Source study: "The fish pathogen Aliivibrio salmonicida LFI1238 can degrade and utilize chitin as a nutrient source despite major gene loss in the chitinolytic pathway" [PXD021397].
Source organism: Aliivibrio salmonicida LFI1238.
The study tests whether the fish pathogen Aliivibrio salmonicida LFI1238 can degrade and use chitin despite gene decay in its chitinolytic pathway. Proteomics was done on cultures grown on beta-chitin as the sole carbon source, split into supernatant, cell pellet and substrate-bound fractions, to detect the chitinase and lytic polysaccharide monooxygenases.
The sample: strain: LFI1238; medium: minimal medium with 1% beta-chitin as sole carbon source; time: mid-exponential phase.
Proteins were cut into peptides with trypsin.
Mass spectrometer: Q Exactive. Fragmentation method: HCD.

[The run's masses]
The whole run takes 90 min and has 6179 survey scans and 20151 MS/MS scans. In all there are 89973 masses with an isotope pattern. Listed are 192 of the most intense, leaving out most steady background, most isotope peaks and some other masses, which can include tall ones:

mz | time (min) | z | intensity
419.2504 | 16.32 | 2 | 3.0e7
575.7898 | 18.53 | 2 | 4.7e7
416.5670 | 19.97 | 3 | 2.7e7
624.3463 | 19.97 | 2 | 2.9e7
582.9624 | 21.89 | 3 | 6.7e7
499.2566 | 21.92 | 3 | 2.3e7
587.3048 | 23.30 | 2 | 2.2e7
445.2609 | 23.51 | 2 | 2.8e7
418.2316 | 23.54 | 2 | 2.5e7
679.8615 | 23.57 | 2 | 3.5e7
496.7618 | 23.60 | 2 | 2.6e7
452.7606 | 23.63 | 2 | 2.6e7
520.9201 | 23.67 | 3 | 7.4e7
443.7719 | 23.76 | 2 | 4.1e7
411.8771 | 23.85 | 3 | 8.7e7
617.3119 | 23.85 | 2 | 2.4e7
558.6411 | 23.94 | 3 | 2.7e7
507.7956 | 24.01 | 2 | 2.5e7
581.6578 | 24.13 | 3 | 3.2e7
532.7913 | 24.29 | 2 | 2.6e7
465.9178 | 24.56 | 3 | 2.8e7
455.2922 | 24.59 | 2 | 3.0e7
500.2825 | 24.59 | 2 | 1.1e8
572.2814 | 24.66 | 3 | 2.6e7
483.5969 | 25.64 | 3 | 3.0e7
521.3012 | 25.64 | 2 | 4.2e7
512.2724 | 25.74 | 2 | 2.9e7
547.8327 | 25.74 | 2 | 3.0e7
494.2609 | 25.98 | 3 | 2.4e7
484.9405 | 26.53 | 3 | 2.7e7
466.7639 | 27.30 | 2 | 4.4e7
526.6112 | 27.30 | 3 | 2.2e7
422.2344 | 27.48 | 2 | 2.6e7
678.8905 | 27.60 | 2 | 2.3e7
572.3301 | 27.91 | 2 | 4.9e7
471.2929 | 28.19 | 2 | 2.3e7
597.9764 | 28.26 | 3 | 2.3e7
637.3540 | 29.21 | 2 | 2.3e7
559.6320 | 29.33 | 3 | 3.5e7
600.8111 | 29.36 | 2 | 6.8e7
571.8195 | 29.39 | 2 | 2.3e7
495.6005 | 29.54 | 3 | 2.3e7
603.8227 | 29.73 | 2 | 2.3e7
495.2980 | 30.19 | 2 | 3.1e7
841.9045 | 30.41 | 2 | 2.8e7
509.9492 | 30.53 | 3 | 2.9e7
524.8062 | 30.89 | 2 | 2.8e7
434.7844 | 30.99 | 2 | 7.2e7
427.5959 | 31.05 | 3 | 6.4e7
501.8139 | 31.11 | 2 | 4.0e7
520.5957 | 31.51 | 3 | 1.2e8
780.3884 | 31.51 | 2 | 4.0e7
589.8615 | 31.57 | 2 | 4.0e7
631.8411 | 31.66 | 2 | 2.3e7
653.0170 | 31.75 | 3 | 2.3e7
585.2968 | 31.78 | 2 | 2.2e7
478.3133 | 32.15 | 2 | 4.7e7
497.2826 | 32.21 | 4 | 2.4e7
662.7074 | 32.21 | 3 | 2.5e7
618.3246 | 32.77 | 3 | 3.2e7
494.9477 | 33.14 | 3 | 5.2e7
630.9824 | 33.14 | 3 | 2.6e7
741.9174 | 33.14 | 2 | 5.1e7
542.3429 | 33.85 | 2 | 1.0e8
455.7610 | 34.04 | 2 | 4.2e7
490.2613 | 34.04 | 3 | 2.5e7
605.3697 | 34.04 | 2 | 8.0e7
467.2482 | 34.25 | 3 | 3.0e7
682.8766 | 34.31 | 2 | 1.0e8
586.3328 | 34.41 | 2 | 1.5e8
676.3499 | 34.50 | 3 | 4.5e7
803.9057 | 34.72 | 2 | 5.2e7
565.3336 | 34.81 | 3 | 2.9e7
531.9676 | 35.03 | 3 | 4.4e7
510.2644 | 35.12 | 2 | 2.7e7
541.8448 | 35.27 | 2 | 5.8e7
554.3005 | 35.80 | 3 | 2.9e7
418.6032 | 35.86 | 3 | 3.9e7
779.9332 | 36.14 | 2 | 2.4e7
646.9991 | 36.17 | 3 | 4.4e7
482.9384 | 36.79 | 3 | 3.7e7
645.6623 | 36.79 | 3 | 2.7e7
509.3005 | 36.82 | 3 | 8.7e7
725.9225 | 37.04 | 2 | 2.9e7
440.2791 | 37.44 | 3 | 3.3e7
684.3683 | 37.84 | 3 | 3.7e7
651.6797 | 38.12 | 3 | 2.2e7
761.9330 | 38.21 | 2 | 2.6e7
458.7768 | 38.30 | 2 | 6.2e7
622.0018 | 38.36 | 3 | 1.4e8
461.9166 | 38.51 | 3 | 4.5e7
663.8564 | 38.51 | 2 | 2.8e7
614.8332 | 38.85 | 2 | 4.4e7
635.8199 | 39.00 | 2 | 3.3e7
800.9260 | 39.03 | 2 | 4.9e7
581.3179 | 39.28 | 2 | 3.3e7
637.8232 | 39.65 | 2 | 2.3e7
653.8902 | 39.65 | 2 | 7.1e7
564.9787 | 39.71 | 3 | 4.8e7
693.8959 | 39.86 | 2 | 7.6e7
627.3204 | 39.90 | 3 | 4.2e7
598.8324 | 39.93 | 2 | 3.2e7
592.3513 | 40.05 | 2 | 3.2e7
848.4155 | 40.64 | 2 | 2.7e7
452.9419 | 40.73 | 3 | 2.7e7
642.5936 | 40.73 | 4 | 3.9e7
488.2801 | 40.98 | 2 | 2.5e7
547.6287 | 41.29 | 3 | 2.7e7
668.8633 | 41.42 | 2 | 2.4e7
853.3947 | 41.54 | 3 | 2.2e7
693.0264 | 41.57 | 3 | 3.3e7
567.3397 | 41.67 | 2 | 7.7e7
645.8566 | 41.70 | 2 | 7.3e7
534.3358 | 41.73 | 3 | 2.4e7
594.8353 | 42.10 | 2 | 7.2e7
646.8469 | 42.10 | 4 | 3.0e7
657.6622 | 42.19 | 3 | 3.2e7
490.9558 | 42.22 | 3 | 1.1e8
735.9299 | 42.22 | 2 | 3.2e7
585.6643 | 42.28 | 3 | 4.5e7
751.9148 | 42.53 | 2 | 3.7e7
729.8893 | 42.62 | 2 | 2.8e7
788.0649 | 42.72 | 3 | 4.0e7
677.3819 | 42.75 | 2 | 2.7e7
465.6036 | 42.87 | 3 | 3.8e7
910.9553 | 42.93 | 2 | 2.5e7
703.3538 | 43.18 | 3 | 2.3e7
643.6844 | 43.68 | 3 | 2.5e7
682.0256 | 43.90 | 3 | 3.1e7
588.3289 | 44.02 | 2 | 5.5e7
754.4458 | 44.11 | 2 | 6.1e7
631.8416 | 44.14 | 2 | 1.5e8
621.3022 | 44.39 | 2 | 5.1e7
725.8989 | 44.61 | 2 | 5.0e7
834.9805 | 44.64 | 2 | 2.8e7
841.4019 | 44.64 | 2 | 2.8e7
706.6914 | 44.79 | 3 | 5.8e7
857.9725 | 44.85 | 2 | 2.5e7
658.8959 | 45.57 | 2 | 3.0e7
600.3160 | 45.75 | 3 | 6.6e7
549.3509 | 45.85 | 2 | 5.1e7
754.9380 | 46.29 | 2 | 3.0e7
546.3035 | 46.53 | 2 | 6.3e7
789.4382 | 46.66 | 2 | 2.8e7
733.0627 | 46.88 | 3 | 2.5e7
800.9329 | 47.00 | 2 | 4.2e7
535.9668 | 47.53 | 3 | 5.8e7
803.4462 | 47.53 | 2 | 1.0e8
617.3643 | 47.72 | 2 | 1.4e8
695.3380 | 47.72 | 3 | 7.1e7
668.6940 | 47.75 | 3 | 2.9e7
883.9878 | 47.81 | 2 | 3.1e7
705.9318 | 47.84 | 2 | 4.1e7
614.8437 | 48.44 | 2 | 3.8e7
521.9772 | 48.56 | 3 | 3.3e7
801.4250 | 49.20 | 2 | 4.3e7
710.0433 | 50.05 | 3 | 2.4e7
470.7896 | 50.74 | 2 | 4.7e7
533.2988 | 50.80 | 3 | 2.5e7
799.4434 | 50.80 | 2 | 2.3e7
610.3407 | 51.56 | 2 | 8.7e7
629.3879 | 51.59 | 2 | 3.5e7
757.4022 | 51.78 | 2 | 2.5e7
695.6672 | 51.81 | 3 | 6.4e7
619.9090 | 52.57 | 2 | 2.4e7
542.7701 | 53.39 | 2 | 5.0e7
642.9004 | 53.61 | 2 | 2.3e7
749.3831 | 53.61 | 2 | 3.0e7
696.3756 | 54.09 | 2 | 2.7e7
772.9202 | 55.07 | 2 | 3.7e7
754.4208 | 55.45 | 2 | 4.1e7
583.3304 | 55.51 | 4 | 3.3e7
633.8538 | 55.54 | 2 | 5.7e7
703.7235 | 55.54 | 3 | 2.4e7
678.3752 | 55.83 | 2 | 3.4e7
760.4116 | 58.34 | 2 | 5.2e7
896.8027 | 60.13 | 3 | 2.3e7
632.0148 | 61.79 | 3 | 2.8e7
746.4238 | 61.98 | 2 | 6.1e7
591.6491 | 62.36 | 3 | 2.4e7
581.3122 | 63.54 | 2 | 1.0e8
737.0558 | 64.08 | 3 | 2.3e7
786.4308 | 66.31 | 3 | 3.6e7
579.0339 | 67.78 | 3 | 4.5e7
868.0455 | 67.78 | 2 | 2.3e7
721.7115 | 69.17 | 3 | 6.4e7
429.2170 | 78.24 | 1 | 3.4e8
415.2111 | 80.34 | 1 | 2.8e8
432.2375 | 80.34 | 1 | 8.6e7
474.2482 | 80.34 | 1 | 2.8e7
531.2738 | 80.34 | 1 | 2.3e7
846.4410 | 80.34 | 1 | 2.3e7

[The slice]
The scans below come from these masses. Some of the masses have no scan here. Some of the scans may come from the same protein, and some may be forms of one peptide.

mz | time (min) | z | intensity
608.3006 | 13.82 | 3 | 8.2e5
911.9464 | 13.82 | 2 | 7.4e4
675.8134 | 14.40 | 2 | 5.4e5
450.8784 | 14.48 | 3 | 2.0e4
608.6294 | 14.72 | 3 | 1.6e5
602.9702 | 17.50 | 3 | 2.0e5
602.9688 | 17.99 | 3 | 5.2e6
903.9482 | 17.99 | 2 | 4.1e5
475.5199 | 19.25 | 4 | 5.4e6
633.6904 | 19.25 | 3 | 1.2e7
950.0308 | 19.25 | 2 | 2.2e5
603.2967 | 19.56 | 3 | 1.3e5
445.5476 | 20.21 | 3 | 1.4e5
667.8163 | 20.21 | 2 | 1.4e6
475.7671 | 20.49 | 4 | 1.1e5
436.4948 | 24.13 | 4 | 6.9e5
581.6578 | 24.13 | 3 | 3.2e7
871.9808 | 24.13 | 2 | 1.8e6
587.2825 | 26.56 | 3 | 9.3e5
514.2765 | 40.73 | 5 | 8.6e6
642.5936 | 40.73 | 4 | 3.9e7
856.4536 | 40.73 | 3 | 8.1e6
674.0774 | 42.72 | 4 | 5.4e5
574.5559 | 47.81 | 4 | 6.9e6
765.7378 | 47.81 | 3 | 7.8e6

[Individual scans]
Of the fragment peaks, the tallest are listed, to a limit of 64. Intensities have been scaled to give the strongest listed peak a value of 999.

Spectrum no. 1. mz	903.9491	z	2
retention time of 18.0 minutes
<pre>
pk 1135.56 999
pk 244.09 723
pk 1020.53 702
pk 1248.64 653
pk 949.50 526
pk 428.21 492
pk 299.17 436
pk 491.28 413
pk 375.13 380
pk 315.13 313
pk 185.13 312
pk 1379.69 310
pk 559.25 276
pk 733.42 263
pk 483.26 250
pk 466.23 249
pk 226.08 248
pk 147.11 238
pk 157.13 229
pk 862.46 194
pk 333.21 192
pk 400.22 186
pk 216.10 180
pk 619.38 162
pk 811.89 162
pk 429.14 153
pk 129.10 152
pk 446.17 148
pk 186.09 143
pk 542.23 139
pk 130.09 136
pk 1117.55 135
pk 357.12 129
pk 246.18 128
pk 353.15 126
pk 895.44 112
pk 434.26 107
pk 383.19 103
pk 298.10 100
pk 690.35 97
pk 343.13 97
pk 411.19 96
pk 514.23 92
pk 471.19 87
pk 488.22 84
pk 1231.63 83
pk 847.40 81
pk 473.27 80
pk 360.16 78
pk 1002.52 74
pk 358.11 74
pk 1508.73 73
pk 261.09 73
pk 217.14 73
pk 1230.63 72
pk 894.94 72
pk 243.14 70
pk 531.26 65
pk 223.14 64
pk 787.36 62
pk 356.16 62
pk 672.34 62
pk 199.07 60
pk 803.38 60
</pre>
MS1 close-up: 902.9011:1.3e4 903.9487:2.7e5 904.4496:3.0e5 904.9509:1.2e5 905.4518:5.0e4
Matched peaks: y1 +K (147.11), y2 +V (246.18), y3 +S (333.21), y4 +T (434.26), y5 +G (491.28), y6 +K (619.38), y7 +N (733.42), y8 +E (862.46), y9 +S (949.50), y10 +A (1020.53), y11 +D (1135.56), y12 +L (1248.64), y13 +M (1379.69), y13^2 (690.35), y14 +E (1508.73), y15^2 +N (811.89), y16^2 +A (847.40), b2 +LA (185.13), b3 +N (299.17), b4 +E (428.21), b5 +M (559.25), b6 +L (672.34), b7 +D (787.36), y1-H2O (129.10), y1-NH3 (130.09), y5-H2O (473.27), y10-H2O (1002.52), y11-H2O (1117.55), y12-H2O (1230.63), y15-NH3^2 (803.38), b4-NH3 (411.19), b5-NH3 (542.23), a2 (157.13), a4 (400.22), a5 (531.26), p-H2O^2 (894.94), internal AN (186.09), internal NE-CO (216.10), internal NE-H2O (226.08), internal NK (243.14), internal NE (244.09), internal EM (261.09), internal ANE (315.13), internal NEM-H2O (357.12), internal MLD (360.16), internal NEM (375.13), internal ANEM (446.17), internal NEML (488.22), p-H2O^2 M+1 (895.44), y12-H2O M+1 (1231.63)
Shortlist:
1. LANEMLDASENKGTSVK, 0.99
Protein: Small ribosomal subunit protein uS7 (rpsG, B6EPR6)

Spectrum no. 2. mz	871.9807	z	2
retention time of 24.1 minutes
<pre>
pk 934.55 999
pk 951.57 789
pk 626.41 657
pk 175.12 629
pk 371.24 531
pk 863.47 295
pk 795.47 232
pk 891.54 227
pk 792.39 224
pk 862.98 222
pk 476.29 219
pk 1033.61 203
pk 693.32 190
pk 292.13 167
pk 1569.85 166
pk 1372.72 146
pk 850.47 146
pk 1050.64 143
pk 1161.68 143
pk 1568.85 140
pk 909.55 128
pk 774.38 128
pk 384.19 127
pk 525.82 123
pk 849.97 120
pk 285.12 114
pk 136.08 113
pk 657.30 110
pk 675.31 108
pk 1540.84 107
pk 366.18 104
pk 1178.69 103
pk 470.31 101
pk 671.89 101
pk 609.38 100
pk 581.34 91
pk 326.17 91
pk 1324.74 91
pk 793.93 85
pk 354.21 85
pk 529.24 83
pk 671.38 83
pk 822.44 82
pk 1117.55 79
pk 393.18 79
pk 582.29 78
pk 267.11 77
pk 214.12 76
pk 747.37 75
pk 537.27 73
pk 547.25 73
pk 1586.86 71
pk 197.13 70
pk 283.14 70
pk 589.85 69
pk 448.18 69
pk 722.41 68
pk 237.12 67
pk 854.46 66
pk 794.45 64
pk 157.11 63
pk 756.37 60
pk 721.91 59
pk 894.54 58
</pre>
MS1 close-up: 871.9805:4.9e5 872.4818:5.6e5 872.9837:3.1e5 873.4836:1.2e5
Matched peaks: y1 +R (175.12), y3 +PV (371.24), y5 +VR (626.41), y8 +PVE (951.57), y8^2 (476.29), y9 +V (1050.64), y9^2 (525.82), y10 +Q (1178.69), y10^2 (589.85), y11^2 +Y (671.38), y12^2 +T (721.91), y14 +GS (1586.86), y14^2 (793.93), y15^2 +G (822.44), b3 +VGG (214.12), b7 (693.32), b8 +V (792.39), b11 +PVE (1117.55), b13 +VR (1372.72), b15 +PV (1568.85), y1-H2O (157.11), y3-NH3 (354.21), y5-NH3 (609.38), y8-NH3 (934.55), y9-NH3 (1033.61), y10-NH3 (1161.68), y10-NH3^2 (581.34), y11-NH3 (1324.74), y14-NH3 (1569.85), b4-H2O (283.14), b5-H2O (384.19), b6-H2O (547.25), b7-H2O (675.31), b8-H2O (774.38), a15 (1540.84), p-H2O^2 (862.98), p-NH3^2 (863.47), internal VP (197.13), internal YQ (292.13), internal PVE (326.17), internal TYQ (393.18), Imm-Y (136.08), y11^2 M+1 (671.89), y12^2 M+1 (722.41)
Shortlist:
1. VGGSTYQVPVEVRPVR, 0.99
Protein: Small ribosomal subunit protein uS7 (rpsG, B6EPR6)

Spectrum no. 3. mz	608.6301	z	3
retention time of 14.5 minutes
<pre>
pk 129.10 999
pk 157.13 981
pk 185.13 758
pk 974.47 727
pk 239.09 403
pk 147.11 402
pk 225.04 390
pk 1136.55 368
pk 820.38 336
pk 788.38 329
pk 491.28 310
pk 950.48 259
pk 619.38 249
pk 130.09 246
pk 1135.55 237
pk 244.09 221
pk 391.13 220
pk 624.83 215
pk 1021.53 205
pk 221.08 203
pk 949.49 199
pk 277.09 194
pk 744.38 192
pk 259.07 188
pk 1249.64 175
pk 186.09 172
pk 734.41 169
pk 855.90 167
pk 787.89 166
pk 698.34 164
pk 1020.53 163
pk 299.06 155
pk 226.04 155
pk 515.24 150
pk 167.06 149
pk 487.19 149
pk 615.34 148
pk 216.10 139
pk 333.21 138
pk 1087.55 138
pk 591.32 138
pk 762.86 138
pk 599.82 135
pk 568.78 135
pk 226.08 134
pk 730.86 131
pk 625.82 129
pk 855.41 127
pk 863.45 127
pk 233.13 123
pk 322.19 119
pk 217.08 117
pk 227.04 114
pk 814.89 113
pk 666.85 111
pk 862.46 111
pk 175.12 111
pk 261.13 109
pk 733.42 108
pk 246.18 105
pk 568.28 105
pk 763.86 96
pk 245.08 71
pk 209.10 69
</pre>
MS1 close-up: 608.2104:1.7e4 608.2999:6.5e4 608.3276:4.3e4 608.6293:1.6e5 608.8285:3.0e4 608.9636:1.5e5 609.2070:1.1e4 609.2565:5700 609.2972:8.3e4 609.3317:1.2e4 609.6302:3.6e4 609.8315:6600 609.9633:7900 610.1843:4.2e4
Against scan 1, this peptide measures about 16.98 Da heavier. The peaks in common include scan 1's y3, y5, y6, y7, y8, y9, y10 and y11. Shifted by that mass, divided by the ion's charge: that scan's y15^2 to 820.38, y16^2 to 855.90.
Matched peaks: y1 +K (147.11), y2 +V (246.18), y3 +S (333.21), y5 +GT (491.28), y6 +K (619.38), y7 +N (733.42), y8 +E (862.46), y9 +S (949.49), y10 +A (1020.53), y11 +D (1135.55), y11^2 (568.28), y12^2 +L (624.83), y13^2 +M[+15.9949] (698.34), y14^2 +E (762.86), y15^2 +N[+0.9840] (820.38), y16^2 +A (855.90), b2 +LA (185.13), y1-H2O (129.10), y1-NH3 (130.09), y14-CH4SO^2 (730.86), y15-CH4SO^2 (788.38), a2 (157.13), y11^2 M+1 (568.78)
Shortlist:
1. LAN[+0.9840]EM[+15.9949]LDASENKGTSVK, 0.98
Protein: Small ribosomal subunit protein uS7 (rpsG, B6EPR6)

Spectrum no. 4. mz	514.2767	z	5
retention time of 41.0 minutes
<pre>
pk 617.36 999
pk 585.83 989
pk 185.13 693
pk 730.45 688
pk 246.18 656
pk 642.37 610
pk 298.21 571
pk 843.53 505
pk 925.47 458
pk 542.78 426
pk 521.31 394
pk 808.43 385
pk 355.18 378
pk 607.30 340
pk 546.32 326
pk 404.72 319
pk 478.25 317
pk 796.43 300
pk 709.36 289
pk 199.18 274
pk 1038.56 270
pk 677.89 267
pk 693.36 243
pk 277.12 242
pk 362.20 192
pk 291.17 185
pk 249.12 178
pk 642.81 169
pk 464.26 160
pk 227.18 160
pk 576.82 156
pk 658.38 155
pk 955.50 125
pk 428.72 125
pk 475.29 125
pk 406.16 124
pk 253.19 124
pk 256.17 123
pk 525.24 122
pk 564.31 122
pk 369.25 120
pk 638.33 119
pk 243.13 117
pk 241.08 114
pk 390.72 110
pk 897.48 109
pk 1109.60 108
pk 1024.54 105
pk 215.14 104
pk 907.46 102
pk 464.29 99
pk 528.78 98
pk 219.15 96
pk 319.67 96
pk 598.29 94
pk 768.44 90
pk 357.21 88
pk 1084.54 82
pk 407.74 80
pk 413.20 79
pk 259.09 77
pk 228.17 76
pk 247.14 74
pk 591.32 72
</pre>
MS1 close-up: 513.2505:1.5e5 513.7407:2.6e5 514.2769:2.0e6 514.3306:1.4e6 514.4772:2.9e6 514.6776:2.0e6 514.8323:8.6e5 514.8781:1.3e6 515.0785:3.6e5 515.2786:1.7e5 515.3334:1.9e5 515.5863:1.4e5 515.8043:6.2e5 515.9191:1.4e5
Matched peaks: y2 +VK (246.18), y6 (658.38), y7^2 +R (407.74), y8^2 +I (464.29), y9^2 +N (521.31), y10^2 +E (585.83), y11^2 +L (642.37), y12^2 +A (677.89), b5 (525.24), b6 +L (638.33), b6^2 (319.67), b7 +A (709.36), b7^2 (355.18), b8 +V (808.43), b8^2 (404.72), b9 +F (955.50), b9^2 (478.25), b10 +E (1084.54), b10^2 (542.78), b11^2 +E (607.30), b12^2 +A (642.81), y2-H2O (228.17), y3-H2O (357.21), y10-H2O^2 (576.82), b11-H2O^2 (598.29), internal LA (185.13), internal LE-CO (215.14), internal VF-CO (219.15), internal EE-H2O (241.08), internal LE (243.13), internal VF (247.14), internal FE-CO (249.12), internal EE (259.09), internal FE (277.12), internal FEE (406.16), internal PSVE (413.20)
Shortlist:
1. SGKDHLAVFEEALENIRPSVEVK, 0.99
Protein: Small ribosomal subunit protein uS7 (rpsG, B6EPR6)

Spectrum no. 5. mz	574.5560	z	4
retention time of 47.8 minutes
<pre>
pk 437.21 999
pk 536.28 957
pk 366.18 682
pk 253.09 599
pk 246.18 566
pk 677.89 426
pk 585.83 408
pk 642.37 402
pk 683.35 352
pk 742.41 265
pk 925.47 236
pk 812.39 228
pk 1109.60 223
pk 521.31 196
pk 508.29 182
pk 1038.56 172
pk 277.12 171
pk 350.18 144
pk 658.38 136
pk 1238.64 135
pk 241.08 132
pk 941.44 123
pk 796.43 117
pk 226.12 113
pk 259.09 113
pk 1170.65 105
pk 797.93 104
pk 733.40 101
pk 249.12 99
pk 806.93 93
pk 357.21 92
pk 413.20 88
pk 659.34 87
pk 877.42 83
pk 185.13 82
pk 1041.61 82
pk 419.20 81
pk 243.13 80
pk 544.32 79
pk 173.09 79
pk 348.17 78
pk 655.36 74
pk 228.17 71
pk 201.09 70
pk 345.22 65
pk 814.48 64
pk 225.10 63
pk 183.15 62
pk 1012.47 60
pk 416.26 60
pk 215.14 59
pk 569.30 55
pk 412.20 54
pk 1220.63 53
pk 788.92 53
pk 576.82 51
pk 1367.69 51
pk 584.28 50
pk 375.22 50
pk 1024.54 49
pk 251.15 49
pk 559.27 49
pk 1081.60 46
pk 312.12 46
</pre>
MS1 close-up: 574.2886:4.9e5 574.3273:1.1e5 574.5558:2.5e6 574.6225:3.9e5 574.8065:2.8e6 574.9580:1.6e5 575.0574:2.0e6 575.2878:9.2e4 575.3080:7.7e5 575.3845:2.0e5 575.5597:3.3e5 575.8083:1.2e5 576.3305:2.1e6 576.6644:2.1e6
Compared with scan 4, the neutral mass is about 272.15 Da lighter. Recurring here: scan 4's y2, y6, y9^2, y10^2, y11^2 and y12^2. Shifted by that mass: scan 4's b5 to 253.09 (b2 here), b6 to 366.18 (b3 here), b7 to 437.21 (b4 here), b8 to 536.28 (b5 here), b9 to 683.35 (b6 here).
Matched peaks: y2 +VK (246.18), y3 +E (375.22), y6 +PSV (658.38), y7 +R (814.48), y9 +NI (1041.61), y9^2 (521.31), y10 +E (1170.65), y10^2 (585.83), y11^2 +L (642.37), y12^2 +A (677.89), y13^2 +E (742.41), y14^2 +E (806.93), b2 +DH (253.09), b3 +L (366.18), b4 +A (437.21), b5 +V (536.28), b6 +F (683.35), b7 +E (812.39), b8 +E (941.44), b9 +A (1012.47), y2-H2O (228.17), y3-H2O (357.21), y10-H2O^2 (576.82), y13-H2O^2 (733.40), y14-H2O^2 (797.93), b3-H2O (348.17), b4-H2O (419.20), a2 (225.10), a5 (508.29), a6 (655.36), internal EA-CO (173.09), internal LA (185.13), internal EA (201.09), internal LE-CO (215.14), internal EE-H2O (241.08), internal LE (243.13), internal FE-CO (249.12), internal HL (251.15), internal EE (259.09), internal FE (277.12), internal PSVE (413.20)
Shortlist:
1. DHLAVFEEALENIRPSVEVK, 0.99
Protein: Small ribosomal subunit protein uS7 (rpsG, B6EPR6)

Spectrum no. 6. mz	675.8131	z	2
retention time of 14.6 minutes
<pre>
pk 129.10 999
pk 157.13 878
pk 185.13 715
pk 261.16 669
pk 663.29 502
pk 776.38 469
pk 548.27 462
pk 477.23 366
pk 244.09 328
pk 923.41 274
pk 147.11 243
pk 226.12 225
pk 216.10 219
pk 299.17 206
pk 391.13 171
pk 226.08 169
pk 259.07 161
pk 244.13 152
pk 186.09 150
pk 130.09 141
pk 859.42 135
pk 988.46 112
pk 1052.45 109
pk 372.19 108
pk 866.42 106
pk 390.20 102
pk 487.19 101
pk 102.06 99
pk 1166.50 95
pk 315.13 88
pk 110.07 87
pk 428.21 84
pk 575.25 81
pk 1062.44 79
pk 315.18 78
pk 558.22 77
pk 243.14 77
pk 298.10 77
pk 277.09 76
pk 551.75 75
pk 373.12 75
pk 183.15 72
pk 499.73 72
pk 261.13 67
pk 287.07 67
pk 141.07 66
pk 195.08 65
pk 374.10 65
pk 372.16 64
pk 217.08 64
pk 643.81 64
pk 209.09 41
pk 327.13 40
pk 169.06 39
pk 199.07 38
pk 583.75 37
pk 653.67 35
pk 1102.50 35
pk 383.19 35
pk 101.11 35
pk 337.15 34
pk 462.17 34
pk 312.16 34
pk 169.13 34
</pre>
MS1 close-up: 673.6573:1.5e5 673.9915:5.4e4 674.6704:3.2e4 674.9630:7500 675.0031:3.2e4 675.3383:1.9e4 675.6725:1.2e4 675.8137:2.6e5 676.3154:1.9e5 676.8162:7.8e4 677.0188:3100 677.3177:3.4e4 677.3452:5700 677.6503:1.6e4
Against scan 1, the neutral mass is about 456.27 Da lighter. Shared peaks include that scan's b2, b3, b4 and y1. Moved by the same mass, divided by the ion's charge: that scan's y13 to 923.41 (y8 here), y14 to 1052.45 (y9 here), y15^2 to 583.75 (y10^2 here).
Matched peaks: y1 +K (147.11), y2 +N (261.16), y3 +E (390.20), y4 +S (477.23), y5 +A (548.27), y6 +D (663.29), y7 +L (776.38), y8 +M[+15.9949] (923.41), y9 +E (1052.45), y10 +N (1166.50), y10^2 (583.75), b2 +LA (185.13), b3 +N (299.17), b4 +E (428.21), b5 +M[+15.9949] (575.25), y1-H2O (129.10), y1-NH3 (130.09), y2-H2O (243.14), y2-NH3 (244.13), y3-H2O (372.19), y8-CH4SO (859.42), y9-CH4SO (988.46), y10-CH4SO (1102.50), y10-CH4SO^2 (551.75), b5-NH3 (558.22), a2 (157.13), p-CH4SO^2 (643.81), internal AN (186.09), internal SE-H2O (199.07), internal NE-CO (216.10), internal SE (217.08), internal NE-H2O (226.08), internal NE (244.09), internal EM[+15.9949]-H2O (259.07), internal M[+15.9949]L (261.13), internal EM[+15.9949] (277.09), internal ANE (315.13), internal NEM[+15.9949]-H2O (373.12), internal NEM[+15.9949] (391.13), internal ANEM[+15.9949] (462.17), Imm-K (101.11), Imm-E (102.06)
Shortlist:
1. LANEM[+15.9949]LDASENK, 0.99
Protein: Small ribosomal subunit protein uS7 (rpsG, B6EPR6)

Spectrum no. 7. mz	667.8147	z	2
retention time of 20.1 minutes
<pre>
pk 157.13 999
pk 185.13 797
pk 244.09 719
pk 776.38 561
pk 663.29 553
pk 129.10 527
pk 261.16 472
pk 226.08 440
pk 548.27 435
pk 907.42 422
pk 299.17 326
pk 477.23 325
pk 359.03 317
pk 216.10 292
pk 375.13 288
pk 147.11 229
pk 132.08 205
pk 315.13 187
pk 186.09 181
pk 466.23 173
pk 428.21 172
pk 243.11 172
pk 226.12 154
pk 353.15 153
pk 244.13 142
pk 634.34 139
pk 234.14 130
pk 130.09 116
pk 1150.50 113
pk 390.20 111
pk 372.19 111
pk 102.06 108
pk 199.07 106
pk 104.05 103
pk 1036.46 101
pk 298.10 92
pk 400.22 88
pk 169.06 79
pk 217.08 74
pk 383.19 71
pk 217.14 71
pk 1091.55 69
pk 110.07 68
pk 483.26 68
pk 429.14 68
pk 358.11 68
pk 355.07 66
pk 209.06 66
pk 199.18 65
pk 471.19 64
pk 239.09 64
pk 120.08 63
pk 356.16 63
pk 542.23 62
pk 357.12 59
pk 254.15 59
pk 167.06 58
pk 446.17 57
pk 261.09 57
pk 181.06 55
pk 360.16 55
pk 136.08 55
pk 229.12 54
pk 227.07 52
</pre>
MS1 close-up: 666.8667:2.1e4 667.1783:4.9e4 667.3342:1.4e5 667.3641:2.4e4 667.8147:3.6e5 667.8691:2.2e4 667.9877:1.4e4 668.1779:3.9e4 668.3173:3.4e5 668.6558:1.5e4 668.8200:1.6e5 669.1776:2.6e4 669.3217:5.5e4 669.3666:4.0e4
Compared with scan 6, the neutral mass is about 16.00 Da lighter. Recurring here: scan 6's b4, y1, y2, y3, y4, y5, y6 and y7. Shifted by that mass: that scan's y8 to 907.42, y9 to 1036.46, y10 to 1150.50.
Matched peaks: y1 +K (147.11), y2 +N (261.16), y3 +E (390.20), y4 +S (477.23), y5 +A (548.27), y6 +D (663.29), y7 +L (776.38), y8 +M (907.42), y9 +E (1036.46), y10 +N (1150.50), b2 +LA (185.13), b3 +N (299.17), b4 +E (428.21), y1-H2O (129.10), y1-NH3 (130.09), y2-NH3 (244.13), y3-H2O (372.19), b5-NH3 (542.23), a2 (157.13), a4 (400.22), internal AN (186.09), internal SE-H2O (199.07), internal NE-CO (216.10), internal SE (217.08), internal NE-H2O (226.08), internal LD (229.12), internal NE (244.09), internal EM (261.09), internal ANE (315.13), internal NEM-H2O (357.12), internal MLD (360.16), internal NEM (375.13), internal ANEM (446.17), Imm-E (102.06), Imm-M (104.05)
Shortlist:
1. LANEMLDASENK, 0.99
Protein: Small ribosomal subunit protein uS7 (rpsG, B6EPR6)

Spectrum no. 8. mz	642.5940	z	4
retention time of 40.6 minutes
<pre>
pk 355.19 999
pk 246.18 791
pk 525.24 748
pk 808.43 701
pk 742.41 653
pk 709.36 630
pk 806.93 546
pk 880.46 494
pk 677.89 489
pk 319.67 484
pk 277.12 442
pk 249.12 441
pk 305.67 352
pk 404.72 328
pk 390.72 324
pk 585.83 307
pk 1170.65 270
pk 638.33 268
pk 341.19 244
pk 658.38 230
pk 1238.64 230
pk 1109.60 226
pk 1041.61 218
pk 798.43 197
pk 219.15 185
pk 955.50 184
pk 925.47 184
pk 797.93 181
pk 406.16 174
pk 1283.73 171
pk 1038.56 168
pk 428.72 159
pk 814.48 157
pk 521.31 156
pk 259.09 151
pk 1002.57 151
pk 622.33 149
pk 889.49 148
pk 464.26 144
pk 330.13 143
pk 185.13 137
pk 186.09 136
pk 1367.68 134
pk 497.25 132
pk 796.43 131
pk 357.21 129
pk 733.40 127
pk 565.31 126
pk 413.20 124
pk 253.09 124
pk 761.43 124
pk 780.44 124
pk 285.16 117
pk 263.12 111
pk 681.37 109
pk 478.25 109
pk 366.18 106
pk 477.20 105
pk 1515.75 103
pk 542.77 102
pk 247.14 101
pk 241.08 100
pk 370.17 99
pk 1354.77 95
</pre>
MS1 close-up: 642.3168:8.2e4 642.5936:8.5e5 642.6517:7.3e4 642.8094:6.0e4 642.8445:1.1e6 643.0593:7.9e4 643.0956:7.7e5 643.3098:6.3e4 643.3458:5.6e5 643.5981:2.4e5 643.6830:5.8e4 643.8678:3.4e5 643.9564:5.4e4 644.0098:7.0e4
The same neutral mass as scan 4, in a different charge state and at about the same time. Recurring here: scan 4's b9, b9^2, b10^2, y2, y6, y9^2, y10^2 and y12^2.
Matched peaks: y2 +VK (246.18), y6 (658.38), y7 +R (814.48), y9 +NI (1041.61), y9^2 (521.31), y10 +E (1170.65), y10^2 (585.83), y11 +L (1283.73), y12 +A (1354.77), y12^2 (677.89), y13^2 +E (742.41), y14^2 +E (806.93), y15^2 +F (880.46), b5 (525.24), b5^2 (263.12), b6 +L (638.33), b6^2 (319.67), b7 +A (709.36), b7^2 (355.19), b8 +V (808.43), b8^2 (404.72), b9 +F (955.50), b9^2 (478.25), b10^2 +E (542.77), y3-H2O (357.21), y13-H2O^2 (733.40), y14-H2O^2 (797.93), b4-H2O (370.17), a5 (497.25), a7 (681.37), a8 (780.44), internal LA (185.13), internal VF-CO (219.15), internal EE-H2O (241.08), internal VF (247.14), internal FE-CO (249.12), internal DH (253.09), internal EE (259.09), internal FE (277.12), internal EEA (330.13), internal DHL (366.18), internal FEE (406.16), internal PSVE (413.20), internal FEEA (477.20), y14-H2O^2 M+1 (798.43)
Shortlist:
1. SGKDHLAVFEEALENIRPSVEVK, 0.99
Protein: Small ribosomal subunit protein uS7 (rpsG, B6EPR6)

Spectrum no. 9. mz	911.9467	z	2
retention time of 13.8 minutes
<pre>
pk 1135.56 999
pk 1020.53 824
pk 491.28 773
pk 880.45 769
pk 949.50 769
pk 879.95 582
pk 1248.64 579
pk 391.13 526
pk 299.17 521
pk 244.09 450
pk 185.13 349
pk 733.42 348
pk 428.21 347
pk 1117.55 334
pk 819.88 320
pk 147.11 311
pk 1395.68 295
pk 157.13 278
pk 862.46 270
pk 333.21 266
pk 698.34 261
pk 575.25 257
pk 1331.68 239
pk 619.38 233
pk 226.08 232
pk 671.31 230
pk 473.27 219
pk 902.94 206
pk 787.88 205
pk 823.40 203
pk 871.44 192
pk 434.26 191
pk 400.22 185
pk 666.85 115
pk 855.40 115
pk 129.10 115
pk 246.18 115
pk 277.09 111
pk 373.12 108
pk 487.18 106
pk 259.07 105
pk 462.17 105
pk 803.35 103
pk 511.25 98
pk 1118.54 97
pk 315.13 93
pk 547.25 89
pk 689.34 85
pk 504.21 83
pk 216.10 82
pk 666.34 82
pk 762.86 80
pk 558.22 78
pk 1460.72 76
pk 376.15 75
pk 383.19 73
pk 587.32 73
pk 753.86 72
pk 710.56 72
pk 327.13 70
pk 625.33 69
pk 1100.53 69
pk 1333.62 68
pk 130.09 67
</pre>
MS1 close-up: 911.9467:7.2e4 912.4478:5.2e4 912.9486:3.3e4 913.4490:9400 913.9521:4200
Against scan 3, the neutral mass is about 0.99 Da lighter. Shared peaks include that scan's y6, y7, y8, y9, y10, y11, y13^2 and y14^2. Moved by the same mass, divided by the ion's charge: that scan's y15^2 to 819.88, y16^2 to 855.40.
Matched peaks: y1 +K (147.11), y2 +V (246.18), y3 +S (333.21), y4 +T (434.26), y5 +G (491.28), y6 +K (619.38), y7 +N (733.42), y8 +E (862.46), y9 +S (949.50), y10 +A (1020.53), y11 +D (1135.56), y12 +L (1248.64), y13 +M[+15.9949] (1395.68), y13^2 (698.34), y14^2 +E (762.86), y15^2 +N (819.88), y16^2 +A (855.40), b2 +LA (185.13), b3 +N (299.17), b4 +E (428.21), b5 +M[+15.9949] (575.25), b7 +LD (803.35), y1-H2O (129.10), y1-NH3 (130.09), y5-H2O (473.27), y11-H2O (1117.55), y11-NH3 (1118.54), y13-CH4SO (1331.68), y13-CH4SO^2 (666.34), y13-H2O^2 (689.34), y14-CH4SO (1460.72), y14-H2O^2 (753.86), y15-CH4SO^2 (787.88), y16-CH4SO^2 (823.40), b5-CH4SO (511.25), b5-NH3 (558.22), b6-NH3 (671.31), a2 (157.13), a4 (400.22), a5 (547.25), p-CH4SO^2 (879.95), p-H2O^2 (902.94), internal NE-CO (216.10), internal NE-H2O (226.08), internal NE (244.09), internal EM[+15.9949]-H2O (259.07), internal EM[+15.9949] (277.09), internal ANE (315.13), internal NEM[+15.9949]-H2O (373.12), internal M[+15.9949]LD (376.15), internal NEM[+15.9949] (391.13), internal ANEM[+15.9949] (462.17), internal NEM[+15.9949]L (504.21), y13-CH4SO^2 M+1 (666.85), p-CH4SO^2 M+1 (880.45)
Shortlist:
1. LANEM[+15.9949]LDASENKGTSVK, 0.99
Protein: Small ribosomal subunit protein uS7 (rpsG, B6EPR6)

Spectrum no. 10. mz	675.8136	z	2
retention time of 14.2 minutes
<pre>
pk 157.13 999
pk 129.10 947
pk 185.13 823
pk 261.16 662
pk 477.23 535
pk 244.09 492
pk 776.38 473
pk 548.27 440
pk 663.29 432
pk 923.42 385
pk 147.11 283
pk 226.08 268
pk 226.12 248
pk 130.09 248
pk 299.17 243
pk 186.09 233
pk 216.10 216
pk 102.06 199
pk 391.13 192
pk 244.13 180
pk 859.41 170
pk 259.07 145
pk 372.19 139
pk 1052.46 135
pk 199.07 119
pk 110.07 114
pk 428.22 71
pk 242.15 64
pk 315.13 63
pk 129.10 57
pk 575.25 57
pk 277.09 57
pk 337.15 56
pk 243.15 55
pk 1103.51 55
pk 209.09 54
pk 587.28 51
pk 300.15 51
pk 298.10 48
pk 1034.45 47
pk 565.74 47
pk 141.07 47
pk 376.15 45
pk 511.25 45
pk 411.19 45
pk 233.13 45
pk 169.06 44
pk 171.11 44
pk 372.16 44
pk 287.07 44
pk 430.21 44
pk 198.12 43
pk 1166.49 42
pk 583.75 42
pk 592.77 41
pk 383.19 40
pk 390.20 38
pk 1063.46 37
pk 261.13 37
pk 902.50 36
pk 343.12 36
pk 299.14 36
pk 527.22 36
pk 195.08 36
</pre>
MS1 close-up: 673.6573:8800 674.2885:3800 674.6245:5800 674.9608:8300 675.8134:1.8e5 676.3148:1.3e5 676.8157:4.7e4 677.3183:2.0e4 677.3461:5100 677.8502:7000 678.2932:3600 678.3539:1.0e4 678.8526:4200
Same precursor as scan 6 and at about the same time. Shared peaks include that scan's y4, y5, y6, y7, y8, y9, y10 and y10^2.
Matched peaks: y1 +K (147.11), y2 +N (261.16), y3 +E (390.20), y4 +S (477.23), y5 +A (548.27), y6 +D (663.29), y7 +L (776.38), y8 +M[+15.9949] (923.42), y9 +E (1052.46), y10 +N (1166.49), y10^2 (583.75), b2 +LA (185.13), b3 +N (299.17), b4 +E (428.22), b5 +M[+15.9949] (575.25), y1-H2O (129.10), y1-NH3 (130.09), y2-H2O (243.15), y2-NH3 (244.13), y3-H2O (372.19), y8-CH4SO (859.41), y9-H2O (1034.45), b4-NH3 (411.19), b5-CH4SO (511.25), a2 (157.13), internal AN (186.09), internal NE-CO (216.10), internal NE-H2O (226.08), internal M[+15.9949]L-CO (233.13), internal NE (244.09), internal EM[+15.9949]-H2O (259.07), internal M[+15.9949]L (261.13), internal EM[+15.9949] (277.09), internal LDA (300.15), internal ANE (315.13), internal M[+15.9949]LD (376.15), internal NEM[+15.9949] (391.13), Imm-E (102.06)
Shortlist:
1. LANEM[+15.9949]LDASENK, 0.99
Protein: Small ribosomal subunit protein uS7 (rpsG, B6EPR6)

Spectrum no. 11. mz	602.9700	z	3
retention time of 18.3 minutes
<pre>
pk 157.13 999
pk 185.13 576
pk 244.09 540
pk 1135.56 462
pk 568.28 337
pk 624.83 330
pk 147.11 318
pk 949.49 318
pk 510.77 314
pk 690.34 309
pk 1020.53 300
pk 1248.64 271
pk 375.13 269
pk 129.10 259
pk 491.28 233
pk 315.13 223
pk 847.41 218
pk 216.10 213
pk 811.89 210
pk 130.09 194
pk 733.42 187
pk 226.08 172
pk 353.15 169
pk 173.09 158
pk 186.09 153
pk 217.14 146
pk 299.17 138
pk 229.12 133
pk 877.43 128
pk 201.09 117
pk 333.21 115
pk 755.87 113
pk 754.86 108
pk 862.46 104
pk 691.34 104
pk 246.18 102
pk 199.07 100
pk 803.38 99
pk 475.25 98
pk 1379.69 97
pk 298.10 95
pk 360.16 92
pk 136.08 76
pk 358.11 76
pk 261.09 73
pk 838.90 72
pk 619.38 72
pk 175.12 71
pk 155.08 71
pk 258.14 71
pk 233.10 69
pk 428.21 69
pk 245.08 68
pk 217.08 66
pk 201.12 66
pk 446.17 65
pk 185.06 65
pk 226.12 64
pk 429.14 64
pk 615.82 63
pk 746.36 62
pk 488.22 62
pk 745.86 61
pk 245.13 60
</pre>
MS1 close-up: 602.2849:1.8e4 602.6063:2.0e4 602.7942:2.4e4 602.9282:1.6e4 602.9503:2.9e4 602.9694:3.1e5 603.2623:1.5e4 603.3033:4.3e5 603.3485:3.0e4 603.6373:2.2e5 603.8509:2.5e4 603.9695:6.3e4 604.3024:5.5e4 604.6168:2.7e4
The same neutral mass as scan 1, at another charge and at about the same time. The peaks in common include that scan's y9, y10, y11, y12, y13, y13^2, y15^2 and y16^2.
Matched peaks: y1 +K (147.11), y2 +V (246.18), y3 +S (333.21), y5 +GT (491.28), y6 +K (619.38), y7 +N (733.42), y8 +E (862.46), y9 +S (949.49), y9^2 (475.25), y10 +A (1020.53), y10^2 (510.77), y11 +D (1135.56), y11^2 (568.28), y12 +L (1248.64), y12^2 (624.83), y13 +M (1379.69), y13^2 (690.34), y14^2 +E (754.86), y15^2 +N (811.89), y16^2 +A (847.41), b2 +LA (185.13), b3 +N (299.17), b4 +E (428.21), y1-H2O (129.10), y1-NH3 (130.09), y12-H2O^2 (615.82), y14-H2O^2 (745.86), y14-NH3^2 (746.36), y15-NH3^2 (803.38), y16-NH3^2 (838.90), a2 (157.13), internal AN (186.09), internal SE-H2O (199.07), internal LD-CO (201.12), internal NE-CO (216.10), internal SE (217.08), internal ML-CO (217.14), internal NE-H2O (226.08), internal LD (229.12), internal EM-CO (233.10), internal NE (244.09), internal ML (245.13), internal EM (261.09), internal ANE (315.13), internal MLD (360.16), internal NEM (375.13), internal ANEM (446.17), internal NEML (488.22)
Shortlist:
1. LANEMLDASENKGTSVK, 0.99
Protein: Small ribosomal subunit protein uS7 (rpsG, B6EPR6)

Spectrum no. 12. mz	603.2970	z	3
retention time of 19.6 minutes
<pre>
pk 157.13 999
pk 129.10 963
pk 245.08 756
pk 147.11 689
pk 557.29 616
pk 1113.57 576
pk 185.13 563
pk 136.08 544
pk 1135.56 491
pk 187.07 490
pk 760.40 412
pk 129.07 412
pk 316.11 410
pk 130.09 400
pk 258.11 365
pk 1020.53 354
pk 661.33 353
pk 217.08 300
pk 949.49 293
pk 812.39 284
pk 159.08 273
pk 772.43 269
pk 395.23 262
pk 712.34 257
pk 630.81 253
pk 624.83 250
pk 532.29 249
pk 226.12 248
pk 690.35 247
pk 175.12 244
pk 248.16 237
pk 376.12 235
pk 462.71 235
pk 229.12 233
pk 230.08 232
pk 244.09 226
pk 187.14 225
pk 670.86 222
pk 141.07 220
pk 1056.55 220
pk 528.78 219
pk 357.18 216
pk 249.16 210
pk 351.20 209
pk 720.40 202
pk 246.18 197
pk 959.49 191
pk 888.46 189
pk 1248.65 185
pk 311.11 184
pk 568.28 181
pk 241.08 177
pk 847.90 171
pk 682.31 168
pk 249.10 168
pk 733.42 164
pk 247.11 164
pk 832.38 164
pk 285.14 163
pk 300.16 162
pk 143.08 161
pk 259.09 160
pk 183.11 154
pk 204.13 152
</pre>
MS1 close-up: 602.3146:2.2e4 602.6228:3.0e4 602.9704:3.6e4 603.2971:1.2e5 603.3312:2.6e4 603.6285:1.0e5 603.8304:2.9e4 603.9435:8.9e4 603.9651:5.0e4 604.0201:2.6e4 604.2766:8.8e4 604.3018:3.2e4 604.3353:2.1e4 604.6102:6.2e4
Relative to scan 11, the neutral mass is about 0.98 Da heavier. Shared peaks include that scan's y7, y9, y10, y11, y11^2, y12, y12^2 and y13^2. Moved by the same mass, divided by the ion's charge: scan 11's b3 to 300.16, y15^2 to 812.39, y16^2 to 847.90.
Matched peaks: y1 +K (147.11), y2 +V (246.18), y7 (733.42), y9 +SE (949.49), y10 +A (1020.53), y11 +D (1135.56), y11^2 (568.28), y12 +L (1248.65), y12^2 (624.83), y13^2 +M (690.35), y15^2 +N[+0.9840]E (812.39), y16^2 +A (847.90), b2 +LA (185.13), b3 +N[+0.9840] (300.16), y1-H2O (129.10), y1-NH3 (130.09), a2 (157.13), internal AN[+0.9840]E (316.11), internal N[+0.9840]EM (376.12)
Shortlist:
1. LAN[+0.9840]EMLDASENKGTSVK, 0.99
Protein: Small ribosomal subunit protein uS7 (rpsG, B6EPR6)

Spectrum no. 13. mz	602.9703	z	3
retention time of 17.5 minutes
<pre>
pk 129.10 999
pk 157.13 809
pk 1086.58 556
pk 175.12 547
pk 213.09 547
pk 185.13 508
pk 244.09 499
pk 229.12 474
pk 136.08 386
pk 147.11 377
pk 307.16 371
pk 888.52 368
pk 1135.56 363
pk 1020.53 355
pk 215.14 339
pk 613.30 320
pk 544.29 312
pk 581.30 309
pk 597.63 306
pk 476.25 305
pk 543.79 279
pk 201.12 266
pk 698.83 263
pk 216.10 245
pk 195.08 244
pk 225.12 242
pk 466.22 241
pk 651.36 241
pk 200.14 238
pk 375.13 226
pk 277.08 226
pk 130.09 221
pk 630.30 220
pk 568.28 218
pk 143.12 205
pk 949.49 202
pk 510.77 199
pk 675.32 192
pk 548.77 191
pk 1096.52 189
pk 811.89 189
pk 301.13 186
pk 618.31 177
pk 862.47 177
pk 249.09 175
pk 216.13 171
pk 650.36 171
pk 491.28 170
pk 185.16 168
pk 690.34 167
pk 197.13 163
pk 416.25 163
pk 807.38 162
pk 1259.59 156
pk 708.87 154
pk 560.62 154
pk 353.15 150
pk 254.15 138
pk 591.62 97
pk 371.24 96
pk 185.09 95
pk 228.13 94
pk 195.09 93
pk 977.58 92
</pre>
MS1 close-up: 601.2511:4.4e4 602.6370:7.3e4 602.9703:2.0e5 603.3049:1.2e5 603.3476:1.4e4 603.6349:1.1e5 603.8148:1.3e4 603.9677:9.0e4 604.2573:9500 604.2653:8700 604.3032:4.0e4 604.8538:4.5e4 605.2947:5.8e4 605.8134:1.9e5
The same precursor as scan 11. Recurring here: that scan's y8, y9, y10, y10^2, y11, y11^2, y13^2 and y15^2.
Matched peaks: y1 +K (147.11), y5 (491.28), y8 +ENK (862.47), y9 +S (949.49), y10 +A (1020.53), y10^2 (510.77), y11 +D (1135.56), y11^2 (568.28), y13^2 +ML (690.34), y15^2 +NE (811.89), b2 +LA (185.13), y1-H2O (129.10), y1-NH3 (130.09), y4-H2O (416.25), a2 (157.13), internal NEM (375.13)
Shortlist:
1. LANEMLDASENKGTSVK, 0.99
Protein: Small ribosomal subunit protein uS7 (rpsG, B6EPR6)

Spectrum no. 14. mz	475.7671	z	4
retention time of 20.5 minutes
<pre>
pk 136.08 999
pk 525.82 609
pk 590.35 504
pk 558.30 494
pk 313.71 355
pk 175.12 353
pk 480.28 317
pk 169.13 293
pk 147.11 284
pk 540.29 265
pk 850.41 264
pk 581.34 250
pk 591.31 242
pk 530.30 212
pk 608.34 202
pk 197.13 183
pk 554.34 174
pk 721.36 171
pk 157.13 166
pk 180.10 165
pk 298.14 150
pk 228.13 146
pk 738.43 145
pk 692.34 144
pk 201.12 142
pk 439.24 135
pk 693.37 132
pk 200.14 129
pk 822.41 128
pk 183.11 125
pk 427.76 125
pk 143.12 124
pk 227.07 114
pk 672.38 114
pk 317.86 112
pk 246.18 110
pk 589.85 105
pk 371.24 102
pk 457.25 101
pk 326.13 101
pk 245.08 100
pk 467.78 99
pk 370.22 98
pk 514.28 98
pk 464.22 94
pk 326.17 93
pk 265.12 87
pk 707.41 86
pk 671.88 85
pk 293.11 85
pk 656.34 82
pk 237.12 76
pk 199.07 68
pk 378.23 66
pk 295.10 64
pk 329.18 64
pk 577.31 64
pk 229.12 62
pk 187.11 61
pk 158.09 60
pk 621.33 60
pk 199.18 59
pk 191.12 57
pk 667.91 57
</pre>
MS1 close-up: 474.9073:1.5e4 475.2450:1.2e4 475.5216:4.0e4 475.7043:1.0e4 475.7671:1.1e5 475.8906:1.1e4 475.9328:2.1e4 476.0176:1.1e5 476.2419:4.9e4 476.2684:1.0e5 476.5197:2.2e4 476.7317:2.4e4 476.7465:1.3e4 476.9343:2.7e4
Against scan 2, the neutral mass is about 157.09 Da heavier. Recurring here: that scan's y1, y3 and y9^2. Shifted by that mass: that scan's b7 to 850.41 (b8 here).
Matched peaks: y1 +R (175.12), y3 +PV (371.24), y5^2 +VR (313.71), y6^2 +E (378.23), y7^2 +V (427.76), y8^3 +P (317.86), y9^2 +V (525.82), y10^2 +Q[+0.9840] (590.35), y11^2 +Y (671.88), b4 (370.22), b5 +S (457.25), b6 +T (558.30), b7 +Y (721.36), b8 +Q[+0.9840] (850.41), y1-NH3 (158.09), y6-NH3 (738.43), y8-NH3^2 (467.78), y10-H2O^2 (581.34), b5-H2O (439.24), b6-H2O (540.29), a6 (530.30), a7 (693.37), a8 (822.41), internal VP-CO (169.13), internal VP (197.13), internal Q[+0.9840]V-CO (201.12), internal Q[+0.9840]V (229.12), internal TY-CO (237.12), internal TY (265.12), internal YQ[+0.9840] (293.11), internal Q[+0.9840]VP (326.17), Imm-Y (136.08), y11^2 M+1 (672.38)
Shortlist:
1. RVGGSTYQ[+0.9840]VPVEVRPVR, 0.99
Protein: Small ribosomal subunit protein uS7 (rpsG, B6EPR6)

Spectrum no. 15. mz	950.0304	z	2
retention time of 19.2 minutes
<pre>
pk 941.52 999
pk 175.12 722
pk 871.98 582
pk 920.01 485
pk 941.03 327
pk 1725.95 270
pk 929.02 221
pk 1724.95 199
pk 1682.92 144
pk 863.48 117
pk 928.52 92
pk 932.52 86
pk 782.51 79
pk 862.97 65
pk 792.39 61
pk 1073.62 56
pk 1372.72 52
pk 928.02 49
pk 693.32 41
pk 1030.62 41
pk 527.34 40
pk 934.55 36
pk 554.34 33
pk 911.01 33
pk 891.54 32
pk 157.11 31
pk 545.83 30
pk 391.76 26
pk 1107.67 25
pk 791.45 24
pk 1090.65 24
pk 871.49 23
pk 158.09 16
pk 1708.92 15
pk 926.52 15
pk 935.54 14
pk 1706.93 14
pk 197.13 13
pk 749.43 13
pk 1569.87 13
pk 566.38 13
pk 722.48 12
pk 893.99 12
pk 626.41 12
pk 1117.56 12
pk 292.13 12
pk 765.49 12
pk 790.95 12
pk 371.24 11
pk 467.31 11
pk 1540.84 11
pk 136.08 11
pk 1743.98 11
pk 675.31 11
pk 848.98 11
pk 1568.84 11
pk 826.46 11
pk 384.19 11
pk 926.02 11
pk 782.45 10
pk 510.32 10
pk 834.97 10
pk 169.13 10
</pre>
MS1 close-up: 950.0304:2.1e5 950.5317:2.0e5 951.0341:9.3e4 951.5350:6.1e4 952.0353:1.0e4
Relative to scan 2, this peptide measures about 156.10 Da heavier. Shared peaks include that scan's b7, b8, b11, b13, b15 and y1. Shifted by that mass, divided by the ion's charge: scan 2's y3 to 527.34 (y4 here), y5 to 782.51 (y6 here), y8 to 1107.67 (y9 here), y8^2 to 554.34 (y9^2 here), y11^2 to 749.43 (y12^2 here).
Matched peaks: y1 +R (175.12), y4 +PVR (527.34), y6 +VR (782.51), y9 +PVE (1107.67), y9^2 (554.34), y12^2 +YQV (749.43), y15^2 +GST (871.98), b7 (693.32), b8 +V (792.39), b11 +PVE (1117.56), b13 +VR (1372.72), b15 +PV (1568.84), b16 +R (1724.95), b16^2 (862.97), y1-H2O (157.11), y1-NH3 (158.09), y4-NH3 (510.32), y6-NH3 (765.49), y9-NH3 (1090.65), y9-NH3^2 (545.83), y13-H2O^2 (790.95), y13-NH3^2 (791.45), y14-NH3^2 (834.97), y15-NH3 (1725.95), y15-NH3^2 (863.48), b5-H2O (384.19), b7-H2O (675.31), b16-H2O (1706.93), p-H2O^2 (941.03), p-NH3^2 (941.52), internal VP-CO (169.13), internal VP (197.13), internal YQ (292.13), Imm-Y (136.08)
Shortlist:
1. VGGSTYQVPVEVRPVRR, 0.99
Protein: Small ribosomal subunit protein uS7 (rpsG, B6EPR6)

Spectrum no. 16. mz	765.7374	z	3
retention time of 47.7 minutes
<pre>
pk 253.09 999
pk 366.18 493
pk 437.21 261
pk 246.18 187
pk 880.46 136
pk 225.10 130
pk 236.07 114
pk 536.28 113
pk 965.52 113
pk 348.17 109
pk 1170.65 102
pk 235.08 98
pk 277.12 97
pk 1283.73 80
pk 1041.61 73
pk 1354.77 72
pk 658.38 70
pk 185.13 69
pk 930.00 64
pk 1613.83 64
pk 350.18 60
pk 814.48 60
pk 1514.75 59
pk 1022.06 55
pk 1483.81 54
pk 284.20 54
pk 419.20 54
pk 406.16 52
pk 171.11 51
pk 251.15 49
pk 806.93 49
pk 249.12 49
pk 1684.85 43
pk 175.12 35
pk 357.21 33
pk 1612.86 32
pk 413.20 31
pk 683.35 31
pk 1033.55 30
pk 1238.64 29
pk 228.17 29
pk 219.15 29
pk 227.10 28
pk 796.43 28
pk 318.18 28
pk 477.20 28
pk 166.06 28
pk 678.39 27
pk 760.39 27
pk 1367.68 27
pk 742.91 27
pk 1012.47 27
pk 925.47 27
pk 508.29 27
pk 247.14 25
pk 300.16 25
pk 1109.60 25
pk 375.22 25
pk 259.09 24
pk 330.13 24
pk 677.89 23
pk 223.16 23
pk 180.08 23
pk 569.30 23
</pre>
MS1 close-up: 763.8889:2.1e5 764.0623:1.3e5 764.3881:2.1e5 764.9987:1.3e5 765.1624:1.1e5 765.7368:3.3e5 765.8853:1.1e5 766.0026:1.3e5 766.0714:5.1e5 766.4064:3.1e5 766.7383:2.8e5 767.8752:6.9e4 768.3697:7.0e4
Same neutral mass as scan 5, at another charge and at about the same time. The peaks in common include scan 5's y2, y3, y6, y7, y9, y10, y12^2 and y14^2.
Matched peaks: y2 +VK (246.18), y3 +E (375.22), y6 +PSV (658.38), y7 +R (814.48), y9 +NI (1041.61), y10 +E (1170.65), y11 +L (1283.73), y12 +A (1354.77), y12^2 (677.89), y13 +E (1483.81), y14 +E (1612.86), y14^2 (806.93), y15^2 +F (880.46), y16^2 +V (930.00), y17^2 +A (965.52), y18^2 +L (1022.06), b2 +DH (253.09), b3 +L (366.18), b4 +A (437.21), b5 +V (536.28), b6 +F (683.35), b9 +EEA (1012.47), y2-H2O (228.17), y3-H2O (357.21), b2-H2O (235.08), b3-H2O (348.17), b4-H2O (419.20), a2 (225.10), a5 (508.29), internal AV (171.11), internal LA (185.13), internal VF-CO (219.15), internal HL-CO (223.16), internal VF (247.14), internal FE-CO (249.12), internal HL (251.15), internal EE (259.09), internal FE (277.12), internal LAV (284.20), internal AVF (318.18), internal EEA (330.13), internal FEE (406.16), internal PSVE (413.20), internal FEEA (477.20), y12^2 M+1 (678.39)
Shortlist:
1. DHLAVFEEALENIRPSVEVK, 0.99
Protein: Small ribosomal subunit protein uS7 (rpsG, B6EPR6)

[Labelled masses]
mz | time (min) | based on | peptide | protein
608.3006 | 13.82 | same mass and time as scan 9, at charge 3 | LANEM[+15.9949]LDASENKGTSVK | rpsG
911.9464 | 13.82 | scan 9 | LANEM[+15.9949]LDASENKGTSVK | rpsG
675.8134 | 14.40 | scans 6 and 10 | LANEM[+15.9949]LDASENK | rpsG
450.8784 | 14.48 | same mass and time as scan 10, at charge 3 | LANEM[+15.9949]LDASENK | rpsG
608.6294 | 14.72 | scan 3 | LAN[+0.9840]EM[+15.9949]LDASENKGTSVK | rpsG
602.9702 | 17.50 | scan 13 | LANEMLDASENKGTSVK | rpsG
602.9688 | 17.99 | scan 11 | LANEMLDASENKGTSVK | rpsG
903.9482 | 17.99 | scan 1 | LANEMLDASENKGTSVK | rpsG
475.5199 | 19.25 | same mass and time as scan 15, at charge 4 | VGGSTYQVPVEVRPVRR | rpsG
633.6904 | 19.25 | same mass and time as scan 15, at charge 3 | VGGSTYQVPVEVRPVRR | rpsG
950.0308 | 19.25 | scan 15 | VGGSTYQVPVEVRPVRR | rpsG
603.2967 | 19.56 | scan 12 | LAN[+0.9840]EMLDASENKGTSVK | rpsG
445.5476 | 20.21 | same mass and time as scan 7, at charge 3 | LANEMLDASENK | rpsG
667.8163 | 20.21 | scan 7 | LANEMLDASENK | rpsG
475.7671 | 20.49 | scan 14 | RVGGSTYQ[+0.9840]VPVEVRPVR | rpsG
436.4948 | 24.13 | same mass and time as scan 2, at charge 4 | VGGSTYQVPVEVRPVR | rpsG
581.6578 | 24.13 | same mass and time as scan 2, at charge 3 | VGGSTYQVPVEVRPVR | rpsG
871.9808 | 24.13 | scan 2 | VGGSTYQVPVEVRPVR | rpsG
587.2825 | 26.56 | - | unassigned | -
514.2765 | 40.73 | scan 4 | SGKDHLAVFEEALENIRPSVEVK | rpsG
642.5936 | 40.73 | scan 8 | SGKDHLAVFEEALENIRPSVEVK | rpsG
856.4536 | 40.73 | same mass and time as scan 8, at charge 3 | SGKDHLAVFEEALENIRPSVEVK | rpsG
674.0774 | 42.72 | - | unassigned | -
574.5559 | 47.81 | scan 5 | DHLAVFEEALENIRPSVEVK | rpsG
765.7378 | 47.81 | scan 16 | DHLAVFEEALENIRPSVEVK | rpsG

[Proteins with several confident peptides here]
- Scans 1, 2, 3, 4, 5, 6, 7, 8, 9, 10, 11, 12, 13, 14, 15 and 16: 7 peptides of Small ribosomal subunit protein uS7 (rpsG, B6EPR6). These scans cover residues 54-76, 79-96 and 120-136 of its 156 residues.